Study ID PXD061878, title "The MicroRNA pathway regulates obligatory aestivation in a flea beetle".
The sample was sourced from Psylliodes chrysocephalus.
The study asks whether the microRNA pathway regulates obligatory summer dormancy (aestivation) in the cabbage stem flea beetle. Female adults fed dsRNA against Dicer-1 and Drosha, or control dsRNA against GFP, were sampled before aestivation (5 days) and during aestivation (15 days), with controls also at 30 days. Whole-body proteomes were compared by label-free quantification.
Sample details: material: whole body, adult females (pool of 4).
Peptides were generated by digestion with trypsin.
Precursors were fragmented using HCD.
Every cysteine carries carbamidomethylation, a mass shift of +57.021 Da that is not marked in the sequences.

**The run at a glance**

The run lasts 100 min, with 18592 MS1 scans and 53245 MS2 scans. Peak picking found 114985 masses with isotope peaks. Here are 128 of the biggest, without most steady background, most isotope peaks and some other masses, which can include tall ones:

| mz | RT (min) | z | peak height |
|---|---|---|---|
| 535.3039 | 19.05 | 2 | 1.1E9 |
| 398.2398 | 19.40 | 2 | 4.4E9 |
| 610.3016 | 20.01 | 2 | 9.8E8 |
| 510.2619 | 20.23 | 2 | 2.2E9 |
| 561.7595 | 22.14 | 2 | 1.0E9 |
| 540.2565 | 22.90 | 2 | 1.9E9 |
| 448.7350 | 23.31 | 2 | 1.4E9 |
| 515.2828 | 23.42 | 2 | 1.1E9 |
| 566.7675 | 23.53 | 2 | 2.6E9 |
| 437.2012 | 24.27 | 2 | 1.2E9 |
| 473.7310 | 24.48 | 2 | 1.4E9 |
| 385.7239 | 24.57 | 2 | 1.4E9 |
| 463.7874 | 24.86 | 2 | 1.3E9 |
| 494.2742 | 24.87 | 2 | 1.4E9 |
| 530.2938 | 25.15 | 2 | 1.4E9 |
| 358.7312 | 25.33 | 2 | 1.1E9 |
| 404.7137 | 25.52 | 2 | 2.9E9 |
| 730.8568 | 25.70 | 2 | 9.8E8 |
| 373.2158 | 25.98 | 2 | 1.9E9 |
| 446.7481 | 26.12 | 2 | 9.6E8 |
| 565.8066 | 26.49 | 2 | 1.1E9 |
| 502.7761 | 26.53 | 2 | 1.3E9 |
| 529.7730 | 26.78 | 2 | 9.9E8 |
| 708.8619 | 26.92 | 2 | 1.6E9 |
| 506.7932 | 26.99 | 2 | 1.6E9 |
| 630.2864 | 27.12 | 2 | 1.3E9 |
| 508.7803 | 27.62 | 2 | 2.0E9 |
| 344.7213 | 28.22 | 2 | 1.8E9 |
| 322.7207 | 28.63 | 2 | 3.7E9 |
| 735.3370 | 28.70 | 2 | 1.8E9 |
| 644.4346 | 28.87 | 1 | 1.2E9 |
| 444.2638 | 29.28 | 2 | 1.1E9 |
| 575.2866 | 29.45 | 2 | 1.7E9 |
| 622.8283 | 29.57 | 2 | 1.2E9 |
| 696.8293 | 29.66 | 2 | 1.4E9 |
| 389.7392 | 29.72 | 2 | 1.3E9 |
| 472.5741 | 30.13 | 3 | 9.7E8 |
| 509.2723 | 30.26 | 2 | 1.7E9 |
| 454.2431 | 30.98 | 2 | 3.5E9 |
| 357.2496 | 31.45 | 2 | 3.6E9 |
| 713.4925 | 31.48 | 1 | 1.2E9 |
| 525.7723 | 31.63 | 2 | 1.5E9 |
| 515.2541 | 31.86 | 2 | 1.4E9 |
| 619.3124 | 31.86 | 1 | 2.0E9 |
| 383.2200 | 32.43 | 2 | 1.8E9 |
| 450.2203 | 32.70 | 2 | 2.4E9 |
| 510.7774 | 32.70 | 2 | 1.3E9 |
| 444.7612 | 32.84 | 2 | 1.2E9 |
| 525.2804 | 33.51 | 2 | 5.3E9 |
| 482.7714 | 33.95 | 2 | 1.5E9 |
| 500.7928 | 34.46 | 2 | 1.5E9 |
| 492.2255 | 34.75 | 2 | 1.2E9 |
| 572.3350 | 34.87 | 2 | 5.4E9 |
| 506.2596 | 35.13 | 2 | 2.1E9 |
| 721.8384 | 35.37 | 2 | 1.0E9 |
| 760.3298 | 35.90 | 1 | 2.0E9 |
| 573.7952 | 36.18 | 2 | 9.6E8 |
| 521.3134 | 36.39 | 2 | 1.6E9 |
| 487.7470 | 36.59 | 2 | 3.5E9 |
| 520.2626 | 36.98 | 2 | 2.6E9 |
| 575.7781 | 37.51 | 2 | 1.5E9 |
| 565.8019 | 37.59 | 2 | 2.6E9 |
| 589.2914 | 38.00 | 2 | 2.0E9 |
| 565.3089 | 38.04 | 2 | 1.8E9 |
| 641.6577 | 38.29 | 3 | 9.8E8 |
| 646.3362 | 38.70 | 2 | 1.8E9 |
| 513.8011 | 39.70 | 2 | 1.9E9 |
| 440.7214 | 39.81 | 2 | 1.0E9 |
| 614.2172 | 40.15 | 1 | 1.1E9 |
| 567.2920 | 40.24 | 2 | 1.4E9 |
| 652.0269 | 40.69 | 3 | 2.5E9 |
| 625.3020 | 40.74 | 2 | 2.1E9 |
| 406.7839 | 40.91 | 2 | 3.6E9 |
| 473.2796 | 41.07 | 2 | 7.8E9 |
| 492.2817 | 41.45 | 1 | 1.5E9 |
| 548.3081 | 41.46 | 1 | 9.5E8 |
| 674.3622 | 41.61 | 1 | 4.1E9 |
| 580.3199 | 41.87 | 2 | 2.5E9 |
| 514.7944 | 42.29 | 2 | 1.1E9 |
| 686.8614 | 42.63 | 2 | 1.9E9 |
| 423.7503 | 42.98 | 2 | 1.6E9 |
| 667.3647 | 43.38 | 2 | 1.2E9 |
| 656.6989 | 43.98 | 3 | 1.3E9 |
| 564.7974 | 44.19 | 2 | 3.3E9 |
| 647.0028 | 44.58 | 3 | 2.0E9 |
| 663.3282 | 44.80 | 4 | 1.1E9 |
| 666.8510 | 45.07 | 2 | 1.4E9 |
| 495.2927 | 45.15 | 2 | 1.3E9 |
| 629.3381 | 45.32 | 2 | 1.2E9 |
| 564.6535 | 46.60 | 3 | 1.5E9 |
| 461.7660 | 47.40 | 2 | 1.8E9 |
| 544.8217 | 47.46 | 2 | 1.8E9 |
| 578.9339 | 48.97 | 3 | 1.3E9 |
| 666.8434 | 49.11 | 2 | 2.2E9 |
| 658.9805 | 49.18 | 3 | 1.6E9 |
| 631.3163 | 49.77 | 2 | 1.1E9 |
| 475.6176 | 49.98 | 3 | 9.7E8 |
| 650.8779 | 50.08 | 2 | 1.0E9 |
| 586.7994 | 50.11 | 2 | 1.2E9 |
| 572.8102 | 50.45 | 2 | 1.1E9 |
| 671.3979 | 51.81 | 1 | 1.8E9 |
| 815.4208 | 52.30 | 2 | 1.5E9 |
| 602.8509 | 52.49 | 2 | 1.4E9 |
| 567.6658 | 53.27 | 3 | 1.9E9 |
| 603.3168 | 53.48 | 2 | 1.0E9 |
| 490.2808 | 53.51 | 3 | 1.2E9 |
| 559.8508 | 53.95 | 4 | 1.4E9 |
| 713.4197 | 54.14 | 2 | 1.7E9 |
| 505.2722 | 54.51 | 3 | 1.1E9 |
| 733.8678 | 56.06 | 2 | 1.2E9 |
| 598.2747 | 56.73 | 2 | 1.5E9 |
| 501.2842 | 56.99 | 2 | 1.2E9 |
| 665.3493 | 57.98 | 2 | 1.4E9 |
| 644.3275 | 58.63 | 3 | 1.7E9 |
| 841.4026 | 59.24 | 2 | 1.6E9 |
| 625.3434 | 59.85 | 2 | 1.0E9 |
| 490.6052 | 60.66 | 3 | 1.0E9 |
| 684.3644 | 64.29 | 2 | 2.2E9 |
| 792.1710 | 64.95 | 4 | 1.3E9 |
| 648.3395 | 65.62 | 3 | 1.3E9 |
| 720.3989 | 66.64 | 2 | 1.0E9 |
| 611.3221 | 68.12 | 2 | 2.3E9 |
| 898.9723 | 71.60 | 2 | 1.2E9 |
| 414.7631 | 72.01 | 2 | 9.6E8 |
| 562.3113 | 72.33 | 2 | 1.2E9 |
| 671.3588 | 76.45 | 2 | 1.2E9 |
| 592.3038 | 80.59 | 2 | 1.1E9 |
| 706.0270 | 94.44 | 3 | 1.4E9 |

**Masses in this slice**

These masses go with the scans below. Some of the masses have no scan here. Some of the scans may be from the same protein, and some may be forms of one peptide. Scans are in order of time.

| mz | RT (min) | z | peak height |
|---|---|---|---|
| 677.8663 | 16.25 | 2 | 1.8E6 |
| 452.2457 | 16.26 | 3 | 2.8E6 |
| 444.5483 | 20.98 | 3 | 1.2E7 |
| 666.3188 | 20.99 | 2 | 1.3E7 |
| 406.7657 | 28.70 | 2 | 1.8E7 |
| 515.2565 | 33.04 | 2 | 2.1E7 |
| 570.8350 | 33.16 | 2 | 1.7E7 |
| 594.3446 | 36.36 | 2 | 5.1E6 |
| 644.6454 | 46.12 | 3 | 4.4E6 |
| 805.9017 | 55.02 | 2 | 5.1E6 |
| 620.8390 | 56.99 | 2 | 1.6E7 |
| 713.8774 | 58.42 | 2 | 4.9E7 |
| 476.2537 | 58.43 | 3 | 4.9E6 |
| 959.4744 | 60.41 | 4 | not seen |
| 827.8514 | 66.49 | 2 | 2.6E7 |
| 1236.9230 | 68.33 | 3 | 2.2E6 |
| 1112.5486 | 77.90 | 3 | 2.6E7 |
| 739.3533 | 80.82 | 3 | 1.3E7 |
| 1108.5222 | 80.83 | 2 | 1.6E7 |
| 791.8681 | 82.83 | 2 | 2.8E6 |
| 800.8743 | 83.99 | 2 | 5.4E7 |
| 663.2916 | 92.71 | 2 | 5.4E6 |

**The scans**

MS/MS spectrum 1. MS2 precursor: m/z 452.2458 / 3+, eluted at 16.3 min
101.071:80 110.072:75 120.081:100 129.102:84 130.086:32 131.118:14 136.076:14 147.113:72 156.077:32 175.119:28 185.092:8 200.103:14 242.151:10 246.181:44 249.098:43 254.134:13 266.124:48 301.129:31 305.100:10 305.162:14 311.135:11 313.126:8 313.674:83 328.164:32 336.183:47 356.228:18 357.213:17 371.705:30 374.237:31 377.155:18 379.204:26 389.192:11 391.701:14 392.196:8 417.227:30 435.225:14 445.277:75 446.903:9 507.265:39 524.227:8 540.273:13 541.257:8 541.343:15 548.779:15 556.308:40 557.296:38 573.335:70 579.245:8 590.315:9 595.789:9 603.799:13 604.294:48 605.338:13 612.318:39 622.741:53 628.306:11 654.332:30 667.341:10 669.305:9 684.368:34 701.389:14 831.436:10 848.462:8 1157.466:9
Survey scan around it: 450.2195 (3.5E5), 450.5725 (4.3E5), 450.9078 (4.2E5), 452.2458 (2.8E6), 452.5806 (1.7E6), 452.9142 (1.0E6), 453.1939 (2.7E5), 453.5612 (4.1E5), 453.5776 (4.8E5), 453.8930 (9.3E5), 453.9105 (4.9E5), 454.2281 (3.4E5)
Possible sequences:
- LQHQFQQAQVK (99%)
Fragment annotation:
ion	m/z
y1	147.113
y2	246.181
y3	374.237
y4	445.277
y5	573.335
y6	701.389
y7	848.462
y9++	557.296
b2	242.151
b3	379.204
b4	507.265
b4++	254.134
b5	654.332
b6++	391.701
y1-H2O	129.102
y1-NH3	130.086
y3-H2O	356.228
y3-NH3	357.213
y5-NH3	556.308
y6-NH3	684.368
y7-NH3	831.436
y9-NH3++	548.779
QA internal	200.103
QH internal	266.124
QQA internal	328.164
Imm-Q	101.071
Imm-H	110.072
Imm-F	120.081

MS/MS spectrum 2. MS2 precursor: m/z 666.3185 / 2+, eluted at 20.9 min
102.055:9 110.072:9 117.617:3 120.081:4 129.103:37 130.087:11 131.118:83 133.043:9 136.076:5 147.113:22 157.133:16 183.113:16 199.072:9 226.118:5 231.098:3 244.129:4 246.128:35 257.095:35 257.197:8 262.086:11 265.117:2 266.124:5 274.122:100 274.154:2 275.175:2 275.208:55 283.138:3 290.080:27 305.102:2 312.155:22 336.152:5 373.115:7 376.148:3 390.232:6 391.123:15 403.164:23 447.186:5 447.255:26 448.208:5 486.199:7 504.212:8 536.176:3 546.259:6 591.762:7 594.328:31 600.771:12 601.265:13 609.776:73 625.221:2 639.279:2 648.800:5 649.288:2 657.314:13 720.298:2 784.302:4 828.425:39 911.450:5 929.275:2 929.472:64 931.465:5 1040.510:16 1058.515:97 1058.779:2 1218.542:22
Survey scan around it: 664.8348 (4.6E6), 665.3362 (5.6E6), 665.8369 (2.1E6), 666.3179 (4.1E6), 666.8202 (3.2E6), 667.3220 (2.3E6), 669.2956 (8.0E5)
Possible sequences:
- LCETYAFGDKK (99%)
Fragment annotation:
ion	m/z
y1	147.113
y2	275.208
y3	390.232
y4	447.255
y5	594.328
y7	828.425
y8	929.472
y9	1058.515
y10	1218.542
y10++	609.776
b2	274.122
b3	403.164
b4	504.212
y1-H2O	129.103
y1-NH3	130.087
y2-H2O	257.197
y9-H2O	1040.510
y10-H2O++	600.771
y10-NH3++	601.265
b4-H2O	486.199
b6-H2O	720.298
a2	246.128
p-H2O++	657.314
ET internal	231.098
DK internal	244.129
CE-CO internal	262.086
TY internal	265.117
CE internal	290.080
Imm-E	102.055
Imm-F	120.081
Imm-C(cam)	133.043
Imm-Y	136.076

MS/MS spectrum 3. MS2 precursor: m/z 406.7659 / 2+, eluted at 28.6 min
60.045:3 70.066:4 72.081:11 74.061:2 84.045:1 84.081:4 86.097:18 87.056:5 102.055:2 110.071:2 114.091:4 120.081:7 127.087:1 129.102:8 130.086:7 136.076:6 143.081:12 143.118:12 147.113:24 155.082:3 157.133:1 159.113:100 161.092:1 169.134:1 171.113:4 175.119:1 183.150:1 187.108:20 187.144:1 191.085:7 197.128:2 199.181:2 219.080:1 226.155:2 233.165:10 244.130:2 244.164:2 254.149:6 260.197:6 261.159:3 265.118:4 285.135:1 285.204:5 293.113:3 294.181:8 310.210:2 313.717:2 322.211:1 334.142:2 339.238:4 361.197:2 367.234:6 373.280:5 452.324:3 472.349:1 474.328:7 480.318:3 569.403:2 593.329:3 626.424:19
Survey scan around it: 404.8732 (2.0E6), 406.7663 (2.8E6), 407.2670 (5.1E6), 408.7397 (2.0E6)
Possible sequences:
- SVGPVLIK (99%)
Fragment annotation:
ion	m/z
y1	147.113
y2	260.197
y3	373.280
y4	472.349
y5	569.403
y5++	285.204
y6	626.424
y6++	313.717
b2	187.108
b3	244.130
y1-H2O	129.102
y1-NH3	130.086
a1	60.045
a2	159.113
GP-CO internal	127.087
GP internal	155.082
PV-CO internal	169.134
PV internal	197.128
VGP internal	254.149
PVL internal	310.210
GPVL internal	367.234
Imm-P	70.066
Imm-V	72.081
Imm-K-NH3	84.081
Imm-L/I	86.097

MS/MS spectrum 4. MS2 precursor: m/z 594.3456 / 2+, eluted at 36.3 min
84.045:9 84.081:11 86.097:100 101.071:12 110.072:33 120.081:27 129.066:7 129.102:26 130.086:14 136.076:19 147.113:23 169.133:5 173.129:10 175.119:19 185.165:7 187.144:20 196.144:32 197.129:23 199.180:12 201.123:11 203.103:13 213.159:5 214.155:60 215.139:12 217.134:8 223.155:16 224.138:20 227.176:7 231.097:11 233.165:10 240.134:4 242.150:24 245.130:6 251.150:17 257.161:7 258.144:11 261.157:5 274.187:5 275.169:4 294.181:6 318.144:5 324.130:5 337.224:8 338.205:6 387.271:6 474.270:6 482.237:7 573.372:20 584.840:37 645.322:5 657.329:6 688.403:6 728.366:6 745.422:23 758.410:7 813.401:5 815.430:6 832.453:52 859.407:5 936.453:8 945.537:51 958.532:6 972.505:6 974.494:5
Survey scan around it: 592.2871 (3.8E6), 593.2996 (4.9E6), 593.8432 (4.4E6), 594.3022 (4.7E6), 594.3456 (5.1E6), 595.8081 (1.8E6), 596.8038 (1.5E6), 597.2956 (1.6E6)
Possible sequences: not identified

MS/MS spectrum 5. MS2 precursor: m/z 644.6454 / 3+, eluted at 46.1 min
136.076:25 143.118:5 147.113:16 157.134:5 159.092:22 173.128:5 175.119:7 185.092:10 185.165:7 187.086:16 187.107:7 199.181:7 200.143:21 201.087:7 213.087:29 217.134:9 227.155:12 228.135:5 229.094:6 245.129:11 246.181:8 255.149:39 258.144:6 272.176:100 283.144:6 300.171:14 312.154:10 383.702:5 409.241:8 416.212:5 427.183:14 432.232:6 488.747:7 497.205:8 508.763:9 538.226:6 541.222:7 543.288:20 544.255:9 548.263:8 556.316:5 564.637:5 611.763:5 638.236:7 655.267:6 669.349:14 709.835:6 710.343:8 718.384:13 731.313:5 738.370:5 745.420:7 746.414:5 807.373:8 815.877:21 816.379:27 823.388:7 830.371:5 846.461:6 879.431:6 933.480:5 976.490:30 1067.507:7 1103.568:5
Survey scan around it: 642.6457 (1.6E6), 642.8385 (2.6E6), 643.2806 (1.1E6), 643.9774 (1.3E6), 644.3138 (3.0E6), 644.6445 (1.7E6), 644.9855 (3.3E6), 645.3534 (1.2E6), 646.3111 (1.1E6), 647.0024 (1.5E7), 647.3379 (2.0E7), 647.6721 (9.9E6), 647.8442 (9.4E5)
Possible sequences:
- WIPDVDNNPGEHFYVK picked at isotope +2 (99%)
Fragment annotation:
ion	m/z
y1	147.113
y2	246.181
y3	409.241
y4	556.316
y7	879.431
y8	976.490
y8++	488.747
y12++	709.835
y14++	815.877
y14+++	544.255
b2	300.171
y14-NH3++	807.373
a2	272.176
PDV internal	312.154
PDVD internal	427.183
PDVDN internal	541.222
PDVDNN internal	655.267
PGEHFY internal	731.313
Imm-Y	136.076
Imm-W	159.092
y12++ isotope	710.343
y14++ isotope	816.379

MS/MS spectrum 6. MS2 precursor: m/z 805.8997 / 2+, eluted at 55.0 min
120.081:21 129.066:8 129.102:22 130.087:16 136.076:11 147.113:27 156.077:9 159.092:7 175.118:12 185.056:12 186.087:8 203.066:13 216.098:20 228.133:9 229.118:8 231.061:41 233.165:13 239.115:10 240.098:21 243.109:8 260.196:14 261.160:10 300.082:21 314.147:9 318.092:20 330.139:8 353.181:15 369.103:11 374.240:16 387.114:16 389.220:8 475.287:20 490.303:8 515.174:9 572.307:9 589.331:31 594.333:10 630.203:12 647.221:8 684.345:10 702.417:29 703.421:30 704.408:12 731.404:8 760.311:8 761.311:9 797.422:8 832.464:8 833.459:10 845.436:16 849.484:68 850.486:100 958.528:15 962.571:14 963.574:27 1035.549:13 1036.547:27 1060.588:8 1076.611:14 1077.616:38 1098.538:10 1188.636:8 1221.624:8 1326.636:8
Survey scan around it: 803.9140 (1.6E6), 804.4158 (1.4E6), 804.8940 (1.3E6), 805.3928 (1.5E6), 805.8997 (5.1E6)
Possible sequences:
- (pyro)-QQLDGQLNENELVK (90%)
Fragment annotation:
ion	m/z
y1	147.113
y7	845.436
y8	958.528
y10++	572.307
b2	240.098
b3	353.181
y1-H2O	129.102
y1-NH3	130.087

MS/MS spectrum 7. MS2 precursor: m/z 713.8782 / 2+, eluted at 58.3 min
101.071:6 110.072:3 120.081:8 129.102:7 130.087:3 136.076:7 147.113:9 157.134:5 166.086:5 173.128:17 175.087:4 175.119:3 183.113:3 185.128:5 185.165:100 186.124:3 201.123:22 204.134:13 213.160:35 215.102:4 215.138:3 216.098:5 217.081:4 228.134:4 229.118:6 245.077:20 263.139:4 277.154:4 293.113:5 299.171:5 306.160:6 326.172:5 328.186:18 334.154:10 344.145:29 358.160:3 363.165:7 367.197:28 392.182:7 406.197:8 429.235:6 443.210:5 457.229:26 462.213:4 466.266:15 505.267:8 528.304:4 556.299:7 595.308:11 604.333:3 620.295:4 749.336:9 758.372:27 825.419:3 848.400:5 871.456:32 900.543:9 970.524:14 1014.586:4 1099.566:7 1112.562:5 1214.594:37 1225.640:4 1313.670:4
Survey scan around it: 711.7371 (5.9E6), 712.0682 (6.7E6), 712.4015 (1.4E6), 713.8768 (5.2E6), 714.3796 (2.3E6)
Possible sequences:
- LVDEVIYEVYGK (99%)
Fragment annotation:
ion	m/z
y1	147.113
y2	204.134
y3	367.197
y4	466.266
y5	595.308
y6	758.372
y7	871.456
y8	970.524
y9	1099.566
y10	1214.594
y11	1313.670
b2	213.160
b3	328.186
b4	457.229
b5	556.299
y1-H2O	129.102
y1-NH3	130.087
y2-H2O	186.124
a2	185.165
a4	429.235
a5	528.304
EV-CO internal	201.123
VD internal	215.102
DE-CO internal	217.081
EV internal	229.118
DE internal	245.077
VY internal	263.139
IY internal	277.154
YE internal	293.113
VDE internal	344.145
YEV internal	392.182
IYE internal	406.197
VDEV internal	443.210
EVIY internal	505.267
Imm-Y	136.076

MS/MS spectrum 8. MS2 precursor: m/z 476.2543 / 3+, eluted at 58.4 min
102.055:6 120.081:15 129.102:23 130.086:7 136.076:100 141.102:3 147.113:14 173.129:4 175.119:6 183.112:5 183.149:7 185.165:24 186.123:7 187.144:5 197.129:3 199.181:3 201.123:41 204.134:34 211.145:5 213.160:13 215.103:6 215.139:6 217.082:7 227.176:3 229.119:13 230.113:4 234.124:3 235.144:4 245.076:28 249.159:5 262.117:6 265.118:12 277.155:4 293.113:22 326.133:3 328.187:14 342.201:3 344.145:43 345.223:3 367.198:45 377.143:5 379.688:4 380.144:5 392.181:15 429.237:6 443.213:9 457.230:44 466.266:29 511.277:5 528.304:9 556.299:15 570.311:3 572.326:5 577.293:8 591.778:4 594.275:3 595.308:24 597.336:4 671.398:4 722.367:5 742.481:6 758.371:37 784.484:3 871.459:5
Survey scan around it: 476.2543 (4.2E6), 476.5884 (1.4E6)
Same neutral mass as scan 7, at another charge and at about the same time. Recurring here: scan 7's b5, y1, y2, y3, y4, y5, y6 and y7.
Possible sequences:
- LVDEVIYEVYGK (99%)
Fragment annotation:
ion	m/z
y1	147.113
y2	204.134
y3	367.198
y4	466.266
y5	595.308
y6	758.371
y6++	379.688
y7	871.459
b2	213.160
b3	328.187
b4	457.230
b5	556.299
y1-H2O	129.102
y1-NH3	130.086
y2-H2O	186.123
y5-H2O	577.293
a2	185.165
a4	429.237
a5	528.304
EV-CO internal	201.123
VD internal	215.103
DE-CO internal	217.082
EV internal	229.119
DE internal	245.076
IY-CO internal	249.159
YE-CO internal	265.118
IY internal	277.155
YE internal	293.113
VDE-H2O internal	326.133
EVI internal	342.201
VDE internal	344.145
YEV internal	392.181
VDEV internal	443.213
Imm-E	102.055
Imm-Y	136.076

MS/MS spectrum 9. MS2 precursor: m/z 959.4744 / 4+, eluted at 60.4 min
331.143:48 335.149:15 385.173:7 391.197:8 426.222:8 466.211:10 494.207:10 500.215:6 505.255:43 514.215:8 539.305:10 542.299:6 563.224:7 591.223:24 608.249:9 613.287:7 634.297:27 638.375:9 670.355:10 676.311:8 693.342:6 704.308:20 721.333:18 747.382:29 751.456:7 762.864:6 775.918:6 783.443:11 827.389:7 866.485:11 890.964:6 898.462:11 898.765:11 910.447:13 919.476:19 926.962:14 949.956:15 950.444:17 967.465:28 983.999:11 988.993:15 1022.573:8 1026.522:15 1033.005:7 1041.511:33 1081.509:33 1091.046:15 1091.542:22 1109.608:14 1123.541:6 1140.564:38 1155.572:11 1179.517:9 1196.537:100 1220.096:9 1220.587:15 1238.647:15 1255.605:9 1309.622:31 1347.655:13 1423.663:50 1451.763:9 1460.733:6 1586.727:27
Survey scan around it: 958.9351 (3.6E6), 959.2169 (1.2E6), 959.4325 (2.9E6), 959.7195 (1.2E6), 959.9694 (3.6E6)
Possible sequences:
- KQGDIQIDGANPSAEEVDEGTEVNVESGVDIVLNHR picked at isotope +1 (90%)
Fragment annotation:
ion	m/z
y3	426.222
y4	539.305
y5	638.375
y6	751.456
y7	866.485
y9	1022.573
y10	1109.608
y11	1238.647
y13	1451.763
y14++	775.918
y16++	890.964
y17++	919.476
y18++	983.999
y19++	1041.511
y20++	1091.046
y21++	1155.572
y22++	1220.096
y23++	1255.605
y25++	1347.655
y25+++	898.765
b5	542.299
b6	670.355
b7	783.443
b8	898.462
b10	1026.522
b11	1140.564
b15++	762.864
b16++	827.389
b35+++	1220.587
y19-NH3++	1033.005
b10-NH3++	505.255
b11-NH3	1123.541
PSAE internal	385.173
PSAEE internal	514.215
PSAEEV internal	613.287
y20++ isotope	1091.542

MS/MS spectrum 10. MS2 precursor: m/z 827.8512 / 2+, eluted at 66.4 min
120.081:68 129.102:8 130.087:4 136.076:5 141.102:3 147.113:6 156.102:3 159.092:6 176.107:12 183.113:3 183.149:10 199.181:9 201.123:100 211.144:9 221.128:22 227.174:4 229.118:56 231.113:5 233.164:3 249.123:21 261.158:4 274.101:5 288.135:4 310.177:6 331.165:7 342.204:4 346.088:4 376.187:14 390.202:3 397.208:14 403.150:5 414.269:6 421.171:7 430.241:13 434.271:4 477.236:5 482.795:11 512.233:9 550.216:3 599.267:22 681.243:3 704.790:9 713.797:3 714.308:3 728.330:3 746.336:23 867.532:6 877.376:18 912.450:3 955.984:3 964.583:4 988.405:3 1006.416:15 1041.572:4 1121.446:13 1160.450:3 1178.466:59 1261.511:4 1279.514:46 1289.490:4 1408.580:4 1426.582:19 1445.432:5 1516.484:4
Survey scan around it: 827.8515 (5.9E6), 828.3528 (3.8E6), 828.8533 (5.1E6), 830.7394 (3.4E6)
Possible sequences:
- DIFTGDEMFSDSYK (99%)
Fragment annotation:
ion	m/z
y1	147.113
y2	310.177
y3	397.208
y4	512.233
y5	599.267
y6	746.336
y7	877.376
y8	1006.416
y9	1121.446
y10	1178.466
y11	1279.514
y12	1426.582
y12++	713.797
b2	229.118
b3	376.187
b4	477.236
y1-H2O	129.102
y1-NH3	130.087
y6-H2O	728.330
y8-H2O	988.405
y10-H2O	1160.450
y11-H2O	1261.511
y12-H2O	1408.580
y12-H2O++	704.790
a2	201.123
FT-CO internal	221.128
FT-H2O internal	231.113
IF-CO internal	233.164
FT internal	249.123
IF internal	261.158
TGD internal	274.101
FTGD internal	421.171
Imm-F	120.081
Imm-Y	136.076

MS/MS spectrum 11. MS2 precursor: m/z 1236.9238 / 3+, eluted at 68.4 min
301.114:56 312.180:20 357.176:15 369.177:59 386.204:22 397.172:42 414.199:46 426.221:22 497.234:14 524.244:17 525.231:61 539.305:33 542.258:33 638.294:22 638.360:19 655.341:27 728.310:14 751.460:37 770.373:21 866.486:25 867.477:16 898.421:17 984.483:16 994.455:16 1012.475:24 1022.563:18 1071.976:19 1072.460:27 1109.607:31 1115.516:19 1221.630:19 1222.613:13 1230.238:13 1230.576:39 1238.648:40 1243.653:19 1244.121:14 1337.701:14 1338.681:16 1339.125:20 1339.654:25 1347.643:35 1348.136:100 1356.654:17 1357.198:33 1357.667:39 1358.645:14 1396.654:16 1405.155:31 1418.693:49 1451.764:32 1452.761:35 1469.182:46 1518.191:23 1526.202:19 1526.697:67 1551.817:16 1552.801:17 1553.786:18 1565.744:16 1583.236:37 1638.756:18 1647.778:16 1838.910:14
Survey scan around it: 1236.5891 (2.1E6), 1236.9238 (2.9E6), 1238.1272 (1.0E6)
Possible sequences:
- QGDIQIDGANPSAEEVDEGTEVN(deam)VESGVDIVLNHR picked at isotope +2 (90%)
Fragment annotation:
ion	m/z
y2	312.180
y3	426.221
y4	539.305
y6	751.460
y7	866.486
y9	1022.563
y10	1109.607
y11	1238.648
y12	1337.701
y13	1452.761
y14	1551.817
y17	1838.910
y18++	984.483
y25++	1348.136
y26++	1405.155
y28++	1469.182
y29++	1526.697
y30++	1583.236
b3	301.114
b4	414.199
b5	542.258
b6	655.341
b7	770.373
b9	898.421
b10	1012.475
b14	1396.654
y11-NH3	1221.630
y25-H2O++	1339.125
y29-NH3++	1518.191
y31-NH3++	1638.756
b4-NH3	397.172
b5-H2O	524.244
b5-NH3	525.231
b10-H2O	994.455
a4	386.204
p-H2O+++	1230.238
p-NH3+++	1230.576
DIQ internal	357.176

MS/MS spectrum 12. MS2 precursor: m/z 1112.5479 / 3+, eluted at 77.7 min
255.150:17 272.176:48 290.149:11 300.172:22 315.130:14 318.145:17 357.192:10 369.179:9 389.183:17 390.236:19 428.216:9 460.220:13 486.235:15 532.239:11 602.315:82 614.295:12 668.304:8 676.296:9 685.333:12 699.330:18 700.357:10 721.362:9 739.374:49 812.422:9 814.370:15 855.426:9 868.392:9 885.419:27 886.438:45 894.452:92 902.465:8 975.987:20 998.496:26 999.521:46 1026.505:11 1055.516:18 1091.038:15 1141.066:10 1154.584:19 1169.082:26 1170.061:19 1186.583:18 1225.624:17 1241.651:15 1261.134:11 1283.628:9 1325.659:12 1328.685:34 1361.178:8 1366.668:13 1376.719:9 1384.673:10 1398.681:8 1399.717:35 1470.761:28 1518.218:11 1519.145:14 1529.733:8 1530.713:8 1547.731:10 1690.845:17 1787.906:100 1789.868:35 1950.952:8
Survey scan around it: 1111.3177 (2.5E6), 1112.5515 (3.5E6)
Possible sequences: no reliable match

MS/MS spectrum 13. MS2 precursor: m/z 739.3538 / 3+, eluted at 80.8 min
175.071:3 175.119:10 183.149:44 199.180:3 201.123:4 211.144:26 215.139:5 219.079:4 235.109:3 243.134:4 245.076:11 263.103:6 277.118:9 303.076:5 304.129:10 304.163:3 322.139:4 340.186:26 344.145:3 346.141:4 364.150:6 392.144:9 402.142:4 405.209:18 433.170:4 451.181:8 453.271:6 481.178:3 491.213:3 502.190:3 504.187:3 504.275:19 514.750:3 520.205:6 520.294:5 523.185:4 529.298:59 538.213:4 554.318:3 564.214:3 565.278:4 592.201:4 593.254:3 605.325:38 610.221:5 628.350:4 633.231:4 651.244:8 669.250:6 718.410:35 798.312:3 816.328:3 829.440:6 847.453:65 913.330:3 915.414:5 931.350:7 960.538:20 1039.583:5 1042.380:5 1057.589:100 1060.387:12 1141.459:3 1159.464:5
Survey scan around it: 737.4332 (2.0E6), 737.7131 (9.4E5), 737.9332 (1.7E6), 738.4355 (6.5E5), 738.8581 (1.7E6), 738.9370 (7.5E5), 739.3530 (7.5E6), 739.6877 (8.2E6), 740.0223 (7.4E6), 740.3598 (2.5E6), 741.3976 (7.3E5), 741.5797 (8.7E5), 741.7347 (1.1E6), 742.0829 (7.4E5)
Possible sequences:
- SSFESMFDEVPIELTVTER (99%)
Fragment annotation:
ion	m/z
y1	175.119
y2	304.163
y3	405.209
y4	504.275
y5	605.325
y6	718.410
y7	847.453
y8	960.538
y9	1057.589
y9++	529.298
b2	175.071
b3	322.139
b4	451.181
b5	538.213
b6	669.250
b7	816.328
b8	931.350
b9	1060.387
b10	1159.464
y7-H2O	829.440
y9-H2O	1039.583
y9-H2O++	520.294
b3-H2O	304.129
b4-H2O	433.170
b5-H2O	520.205
b6-H2O	651.244
b7-H2O	798.312
b8-H2O	913.330
b9-H2O	1042.380
b10-H2O	1141.459
PI-CO internal	183.149
TV internal	201.123
PI internal	211.144
LT internal	215.139
SM internal	219.079
SF internal	235.109
IE internal	243.134
DE internal	245.076
FD internal	263.103
FE internal	277.118
PIE internal	340.186
DEV internal	344.145
SFE-H2O internal	346.141
SFE internal	364.150
FDE internal	392.144
PIEL internal	453.271
SMFD internal	481.178
FDEV internal	491.213
MFDE internal	523.185
PIELT internal	554.318

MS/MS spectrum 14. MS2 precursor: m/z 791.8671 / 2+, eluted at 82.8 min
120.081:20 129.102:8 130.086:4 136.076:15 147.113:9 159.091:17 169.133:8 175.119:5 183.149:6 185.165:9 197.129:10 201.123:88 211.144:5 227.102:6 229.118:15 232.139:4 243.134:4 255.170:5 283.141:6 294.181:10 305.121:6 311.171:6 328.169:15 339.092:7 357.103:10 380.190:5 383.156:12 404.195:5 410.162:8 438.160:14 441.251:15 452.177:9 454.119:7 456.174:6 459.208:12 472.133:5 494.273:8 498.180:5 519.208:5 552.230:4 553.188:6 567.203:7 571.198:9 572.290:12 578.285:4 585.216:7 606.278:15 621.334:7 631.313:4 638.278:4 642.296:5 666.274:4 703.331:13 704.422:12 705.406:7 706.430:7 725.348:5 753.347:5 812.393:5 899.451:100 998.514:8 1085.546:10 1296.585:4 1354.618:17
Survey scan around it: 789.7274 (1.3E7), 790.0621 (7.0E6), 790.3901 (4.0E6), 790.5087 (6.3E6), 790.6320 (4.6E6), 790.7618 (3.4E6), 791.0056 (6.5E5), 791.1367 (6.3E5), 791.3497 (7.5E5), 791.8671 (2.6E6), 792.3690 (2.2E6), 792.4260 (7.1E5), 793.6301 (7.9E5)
Possible sequences:
- DID(-h2o)GDSVPVMMFFK (60%)
- DIDGD(-h2o)SVPVMMFFK (25%)
The fragments leave the site open.
Fragment annotation (best match):
ion	m/z
y1	147.113
y2	294.181
y3	441.251
y4	572.290
y5	703.331
y7	899.451
y8	998.514
y9	1085.546
y12	1354.618
b2	229.118
b4	383.156
b5	498.180
b6	585.216
y1-H2O	129.102
y1-NH3	130.086
y13-H2O++	725.348
b6-H2O	567.203
b7-H2O	666.274
a2	201.123
VP-CO internal	169.133
VP internal	197.129
PVM internal	328.169
D(-h2o)GDS internal	357.103
PVMM internal	459.208
PVMMF internal	606.278
PVMMFF internal	753.347
Imm-F	120.081

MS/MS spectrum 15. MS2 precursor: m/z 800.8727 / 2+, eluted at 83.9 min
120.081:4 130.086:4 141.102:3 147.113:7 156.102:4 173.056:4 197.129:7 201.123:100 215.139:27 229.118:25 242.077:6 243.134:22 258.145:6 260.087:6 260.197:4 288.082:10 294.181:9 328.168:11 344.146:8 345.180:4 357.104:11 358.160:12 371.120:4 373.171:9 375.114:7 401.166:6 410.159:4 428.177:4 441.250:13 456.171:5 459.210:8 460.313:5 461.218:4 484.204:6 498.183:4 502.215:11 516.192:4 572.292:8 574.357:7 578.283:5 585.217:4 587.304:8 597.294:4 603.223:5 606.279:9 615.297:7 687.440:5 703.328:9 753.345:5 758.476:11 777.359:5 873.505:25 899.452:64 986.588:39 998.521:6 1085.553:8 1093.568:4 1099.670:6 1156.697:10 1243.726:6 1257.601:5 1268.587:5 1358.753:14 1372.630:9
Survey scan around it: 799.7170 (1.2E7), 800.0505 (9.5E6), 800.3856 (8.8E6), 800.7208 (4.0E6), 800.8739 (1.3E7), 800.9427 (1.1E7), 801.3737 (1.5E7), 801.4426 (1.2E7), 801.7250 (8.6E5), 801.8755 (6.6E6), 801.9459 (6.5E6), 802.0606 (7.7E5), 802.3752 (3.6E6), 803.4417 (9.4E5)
Possible sequences:
- DIDGDSVPVMMFFK (99%)
Fragment annotation:
ion	m/z
y1	147.113
y2	294.181
y3	441.250
y4	572.292
y5	703.328
y7	899.452
y8	998.521
y9	1085.553
y11	1257.601
y12	1372.630
b2	229.118
b3	344.146
b4	401.166
b5	516.192
b6	603.223
y1-NH3	130.086
b5-H2O	498.183
b6-H2O	585.217
a2	201.123
a4	373.171
DG internal	173.056
VP internal	197.129
GDS-H2O internal	242.077
GDS internal	260.087
DGD internal	288.082
PVM internal	328.168
DGDS internal	375.114
MMF internal	410.159
PVMM internal	459.210
PVMMF internal	606.279
PVMMFF internal	753.345
Imm-F	120.081
Probably mixed in: LEDSGILDALNSLIK/2 at m/z 800.94, with b2 243.134, y2 260.197, b3 358.160, y4 460.313, b5 502.215, y5 574.357, b6 615.297, y6 687.440, y7 758.476, y8 873.505, y9 986.588, y10 1099.670, y11 1156.697, y12 1243.726, y13 1358.753

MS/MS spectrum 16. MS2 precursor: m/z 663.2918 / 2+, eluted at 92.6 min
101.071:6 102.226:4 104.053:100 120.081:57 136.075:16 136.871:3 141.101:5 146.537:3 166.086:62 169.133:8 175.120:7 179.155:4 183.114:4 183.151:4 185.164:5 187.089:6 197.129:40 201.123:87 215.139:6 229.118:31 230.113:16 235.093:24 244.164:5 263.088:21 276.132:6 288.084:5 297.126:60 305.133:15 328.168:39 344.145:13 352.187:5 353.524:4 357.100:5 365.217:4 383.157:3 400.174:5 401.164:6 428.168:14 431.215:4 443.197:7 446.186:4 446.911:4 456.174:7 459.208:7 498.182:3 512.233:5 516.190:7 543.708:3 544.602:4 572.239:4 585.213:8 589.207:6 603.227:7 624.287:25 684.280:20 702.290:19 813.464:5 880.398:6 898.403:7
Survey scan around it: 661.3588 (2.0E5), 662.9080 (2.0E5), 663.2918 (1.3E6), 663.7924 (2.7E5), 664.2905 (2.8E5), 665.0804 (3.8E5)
Compared with scan 15, the neutral mass is about 275.16 Da lighter. Shared peaks include that scan's b2, b3, b4, b5 and b6. Shifted by that mass: scan 15's y3 to 166.086 (y1 here), y4 to 297.126 (y2 here), y5 to 428.168 (y3 here), y7 to 624.287 (y5 here).
Possible sequences:
- DIDGDSVPVMMF (99%)
Fragment annotation:
ion	m/z
y1	166.086
y2	297.126
y3	428.168
y5	624.287
b2	229.118
b3	344.145
b4	401.164
b5	516.190
b6	603.227
b7	702.290
b9	898.403
b4-H2O	383.157
b5-H2O	498.182
b6-H2O	585.213
b7-H2O	684.280
b9-H2O	880.398
a2	201.123
VP-CO internal	169.133
VP internal	197.129
MM-CO internal	235.093
MM internal	263.088
DGD internal	288.084
PVM internal	328.168
PVMM internal	459.208
Imm-M	104.053
Imm-F	120.081

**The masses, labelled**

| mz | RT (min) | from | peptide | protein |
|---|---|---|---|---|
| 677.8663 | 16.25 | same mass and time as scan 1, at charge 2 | LQHQFQQAQVK | Probable prefoldin subunit 6 (A0A9P0DAK9) |
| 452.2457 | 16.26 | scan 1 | LQHQFQQAQVK | Probable prefoldin subunit 6 (A0A9P0DAK9) |
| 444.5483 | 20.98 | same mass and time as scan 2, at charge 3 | LCETYAFGDKK | Translationally-controlled tumor protein homolog (A0A9P0GB22) |
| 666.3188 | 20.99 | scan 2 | LCETYAFGDKK | Translationally-controlled tumor protein homolog (A0A9P0GB22) |
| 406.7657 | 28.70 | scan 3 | SVGPVLIK | Probable prefoldin subunit 6 (A0A9P0DAK9) |
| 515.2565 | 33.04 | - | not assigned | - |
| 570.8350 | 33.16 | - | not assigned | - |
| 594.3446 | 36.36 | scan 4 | not assigned | - |
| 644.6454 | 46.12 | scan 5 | WIPDVDNNPGEHFYVK picked at isotope +2 | Fibronectin type-III domain-containing protein (A0A9P0CHU6) |
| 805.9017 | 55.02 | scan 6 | (pyro)-QQLDGQLNENELVK | Probable prefoldin subunit 6 (A0A9P0DAK9) |
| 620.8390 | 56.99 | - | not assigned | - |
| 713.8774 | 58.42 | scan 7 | LVDEVIYEVYGK | Translationally-controlled tumor protein homolog (A0A9P0GB22) |
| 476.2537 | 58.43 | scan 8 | LVDEVIYEVYGK | Translationally-controlled tumor protein homolog (A0A9P0GB22) |
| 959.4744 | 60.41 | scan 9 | KQGDIQIDGANPSAEEVDEGTEVNVESGVDIVLNHR picked at isotope +1 | Translationally-controlled tumor protein homolog (A0A9P0GB22) |
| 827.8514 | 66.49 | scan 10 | DIFTGDEMFSDSYK | Translationally-controlled tumor protein homolog (A0A9P0GB22) |
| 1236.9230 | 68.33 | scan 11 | QGDIQIDGANPSAEEVDEGTEVN(deam)VESGVDIVLNHR picked at isotope +2 | Translationally-controlled tumor protein homolog (A0A9P0GB22) |
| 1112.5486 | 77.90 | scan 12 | not assigned | - |
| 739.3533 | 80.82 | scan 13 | SSFESMFDEVPIELTVTER | Bifunctional purine biosynthesis protein ATIC (A0A9P0CFK2) |
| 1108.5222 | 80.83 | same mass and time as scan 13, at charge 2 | SSFESMFDEVPIELTVTER | Bifunctional purine biosynthesis protein ATIC (A0A9P0CFK2) |
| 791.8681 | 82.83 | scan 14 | DID(-h2o)GDSVPVMMFFK (site uncertain) | Translationally-controlled tumor protein homolog (A0A9P0GB22) |
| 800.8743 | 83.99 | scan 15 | DIDGDSVPVMMFFK | Translationally-controlled tumor protein homolog (A0A9P0GB22) |
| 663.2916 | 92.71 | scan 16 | DIDGDSVPVMMF | Translationally-controlled tumor protein homolog (A0A9P0GB22) |

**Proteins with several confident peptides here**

- Scans 1, 3 and 6: 3 peptides of Probable prefoldin subunit 6 (PSYICH_LOCUS15344, A0A9P0DAK9). These scans cover residues 31-44, 59-66 and 111-121 of its 126 residues.
- Scans 2, 7, 8, 9, 10, 11, 14, 15 and 16: 7 peptides of Translationally-controlled tumor protein homolog (PSYICH_LOCUS9064, A0A9P0GB22). These scans cover residues 6-19, 22-33, 38-84 and 151-164 of its 172 residues.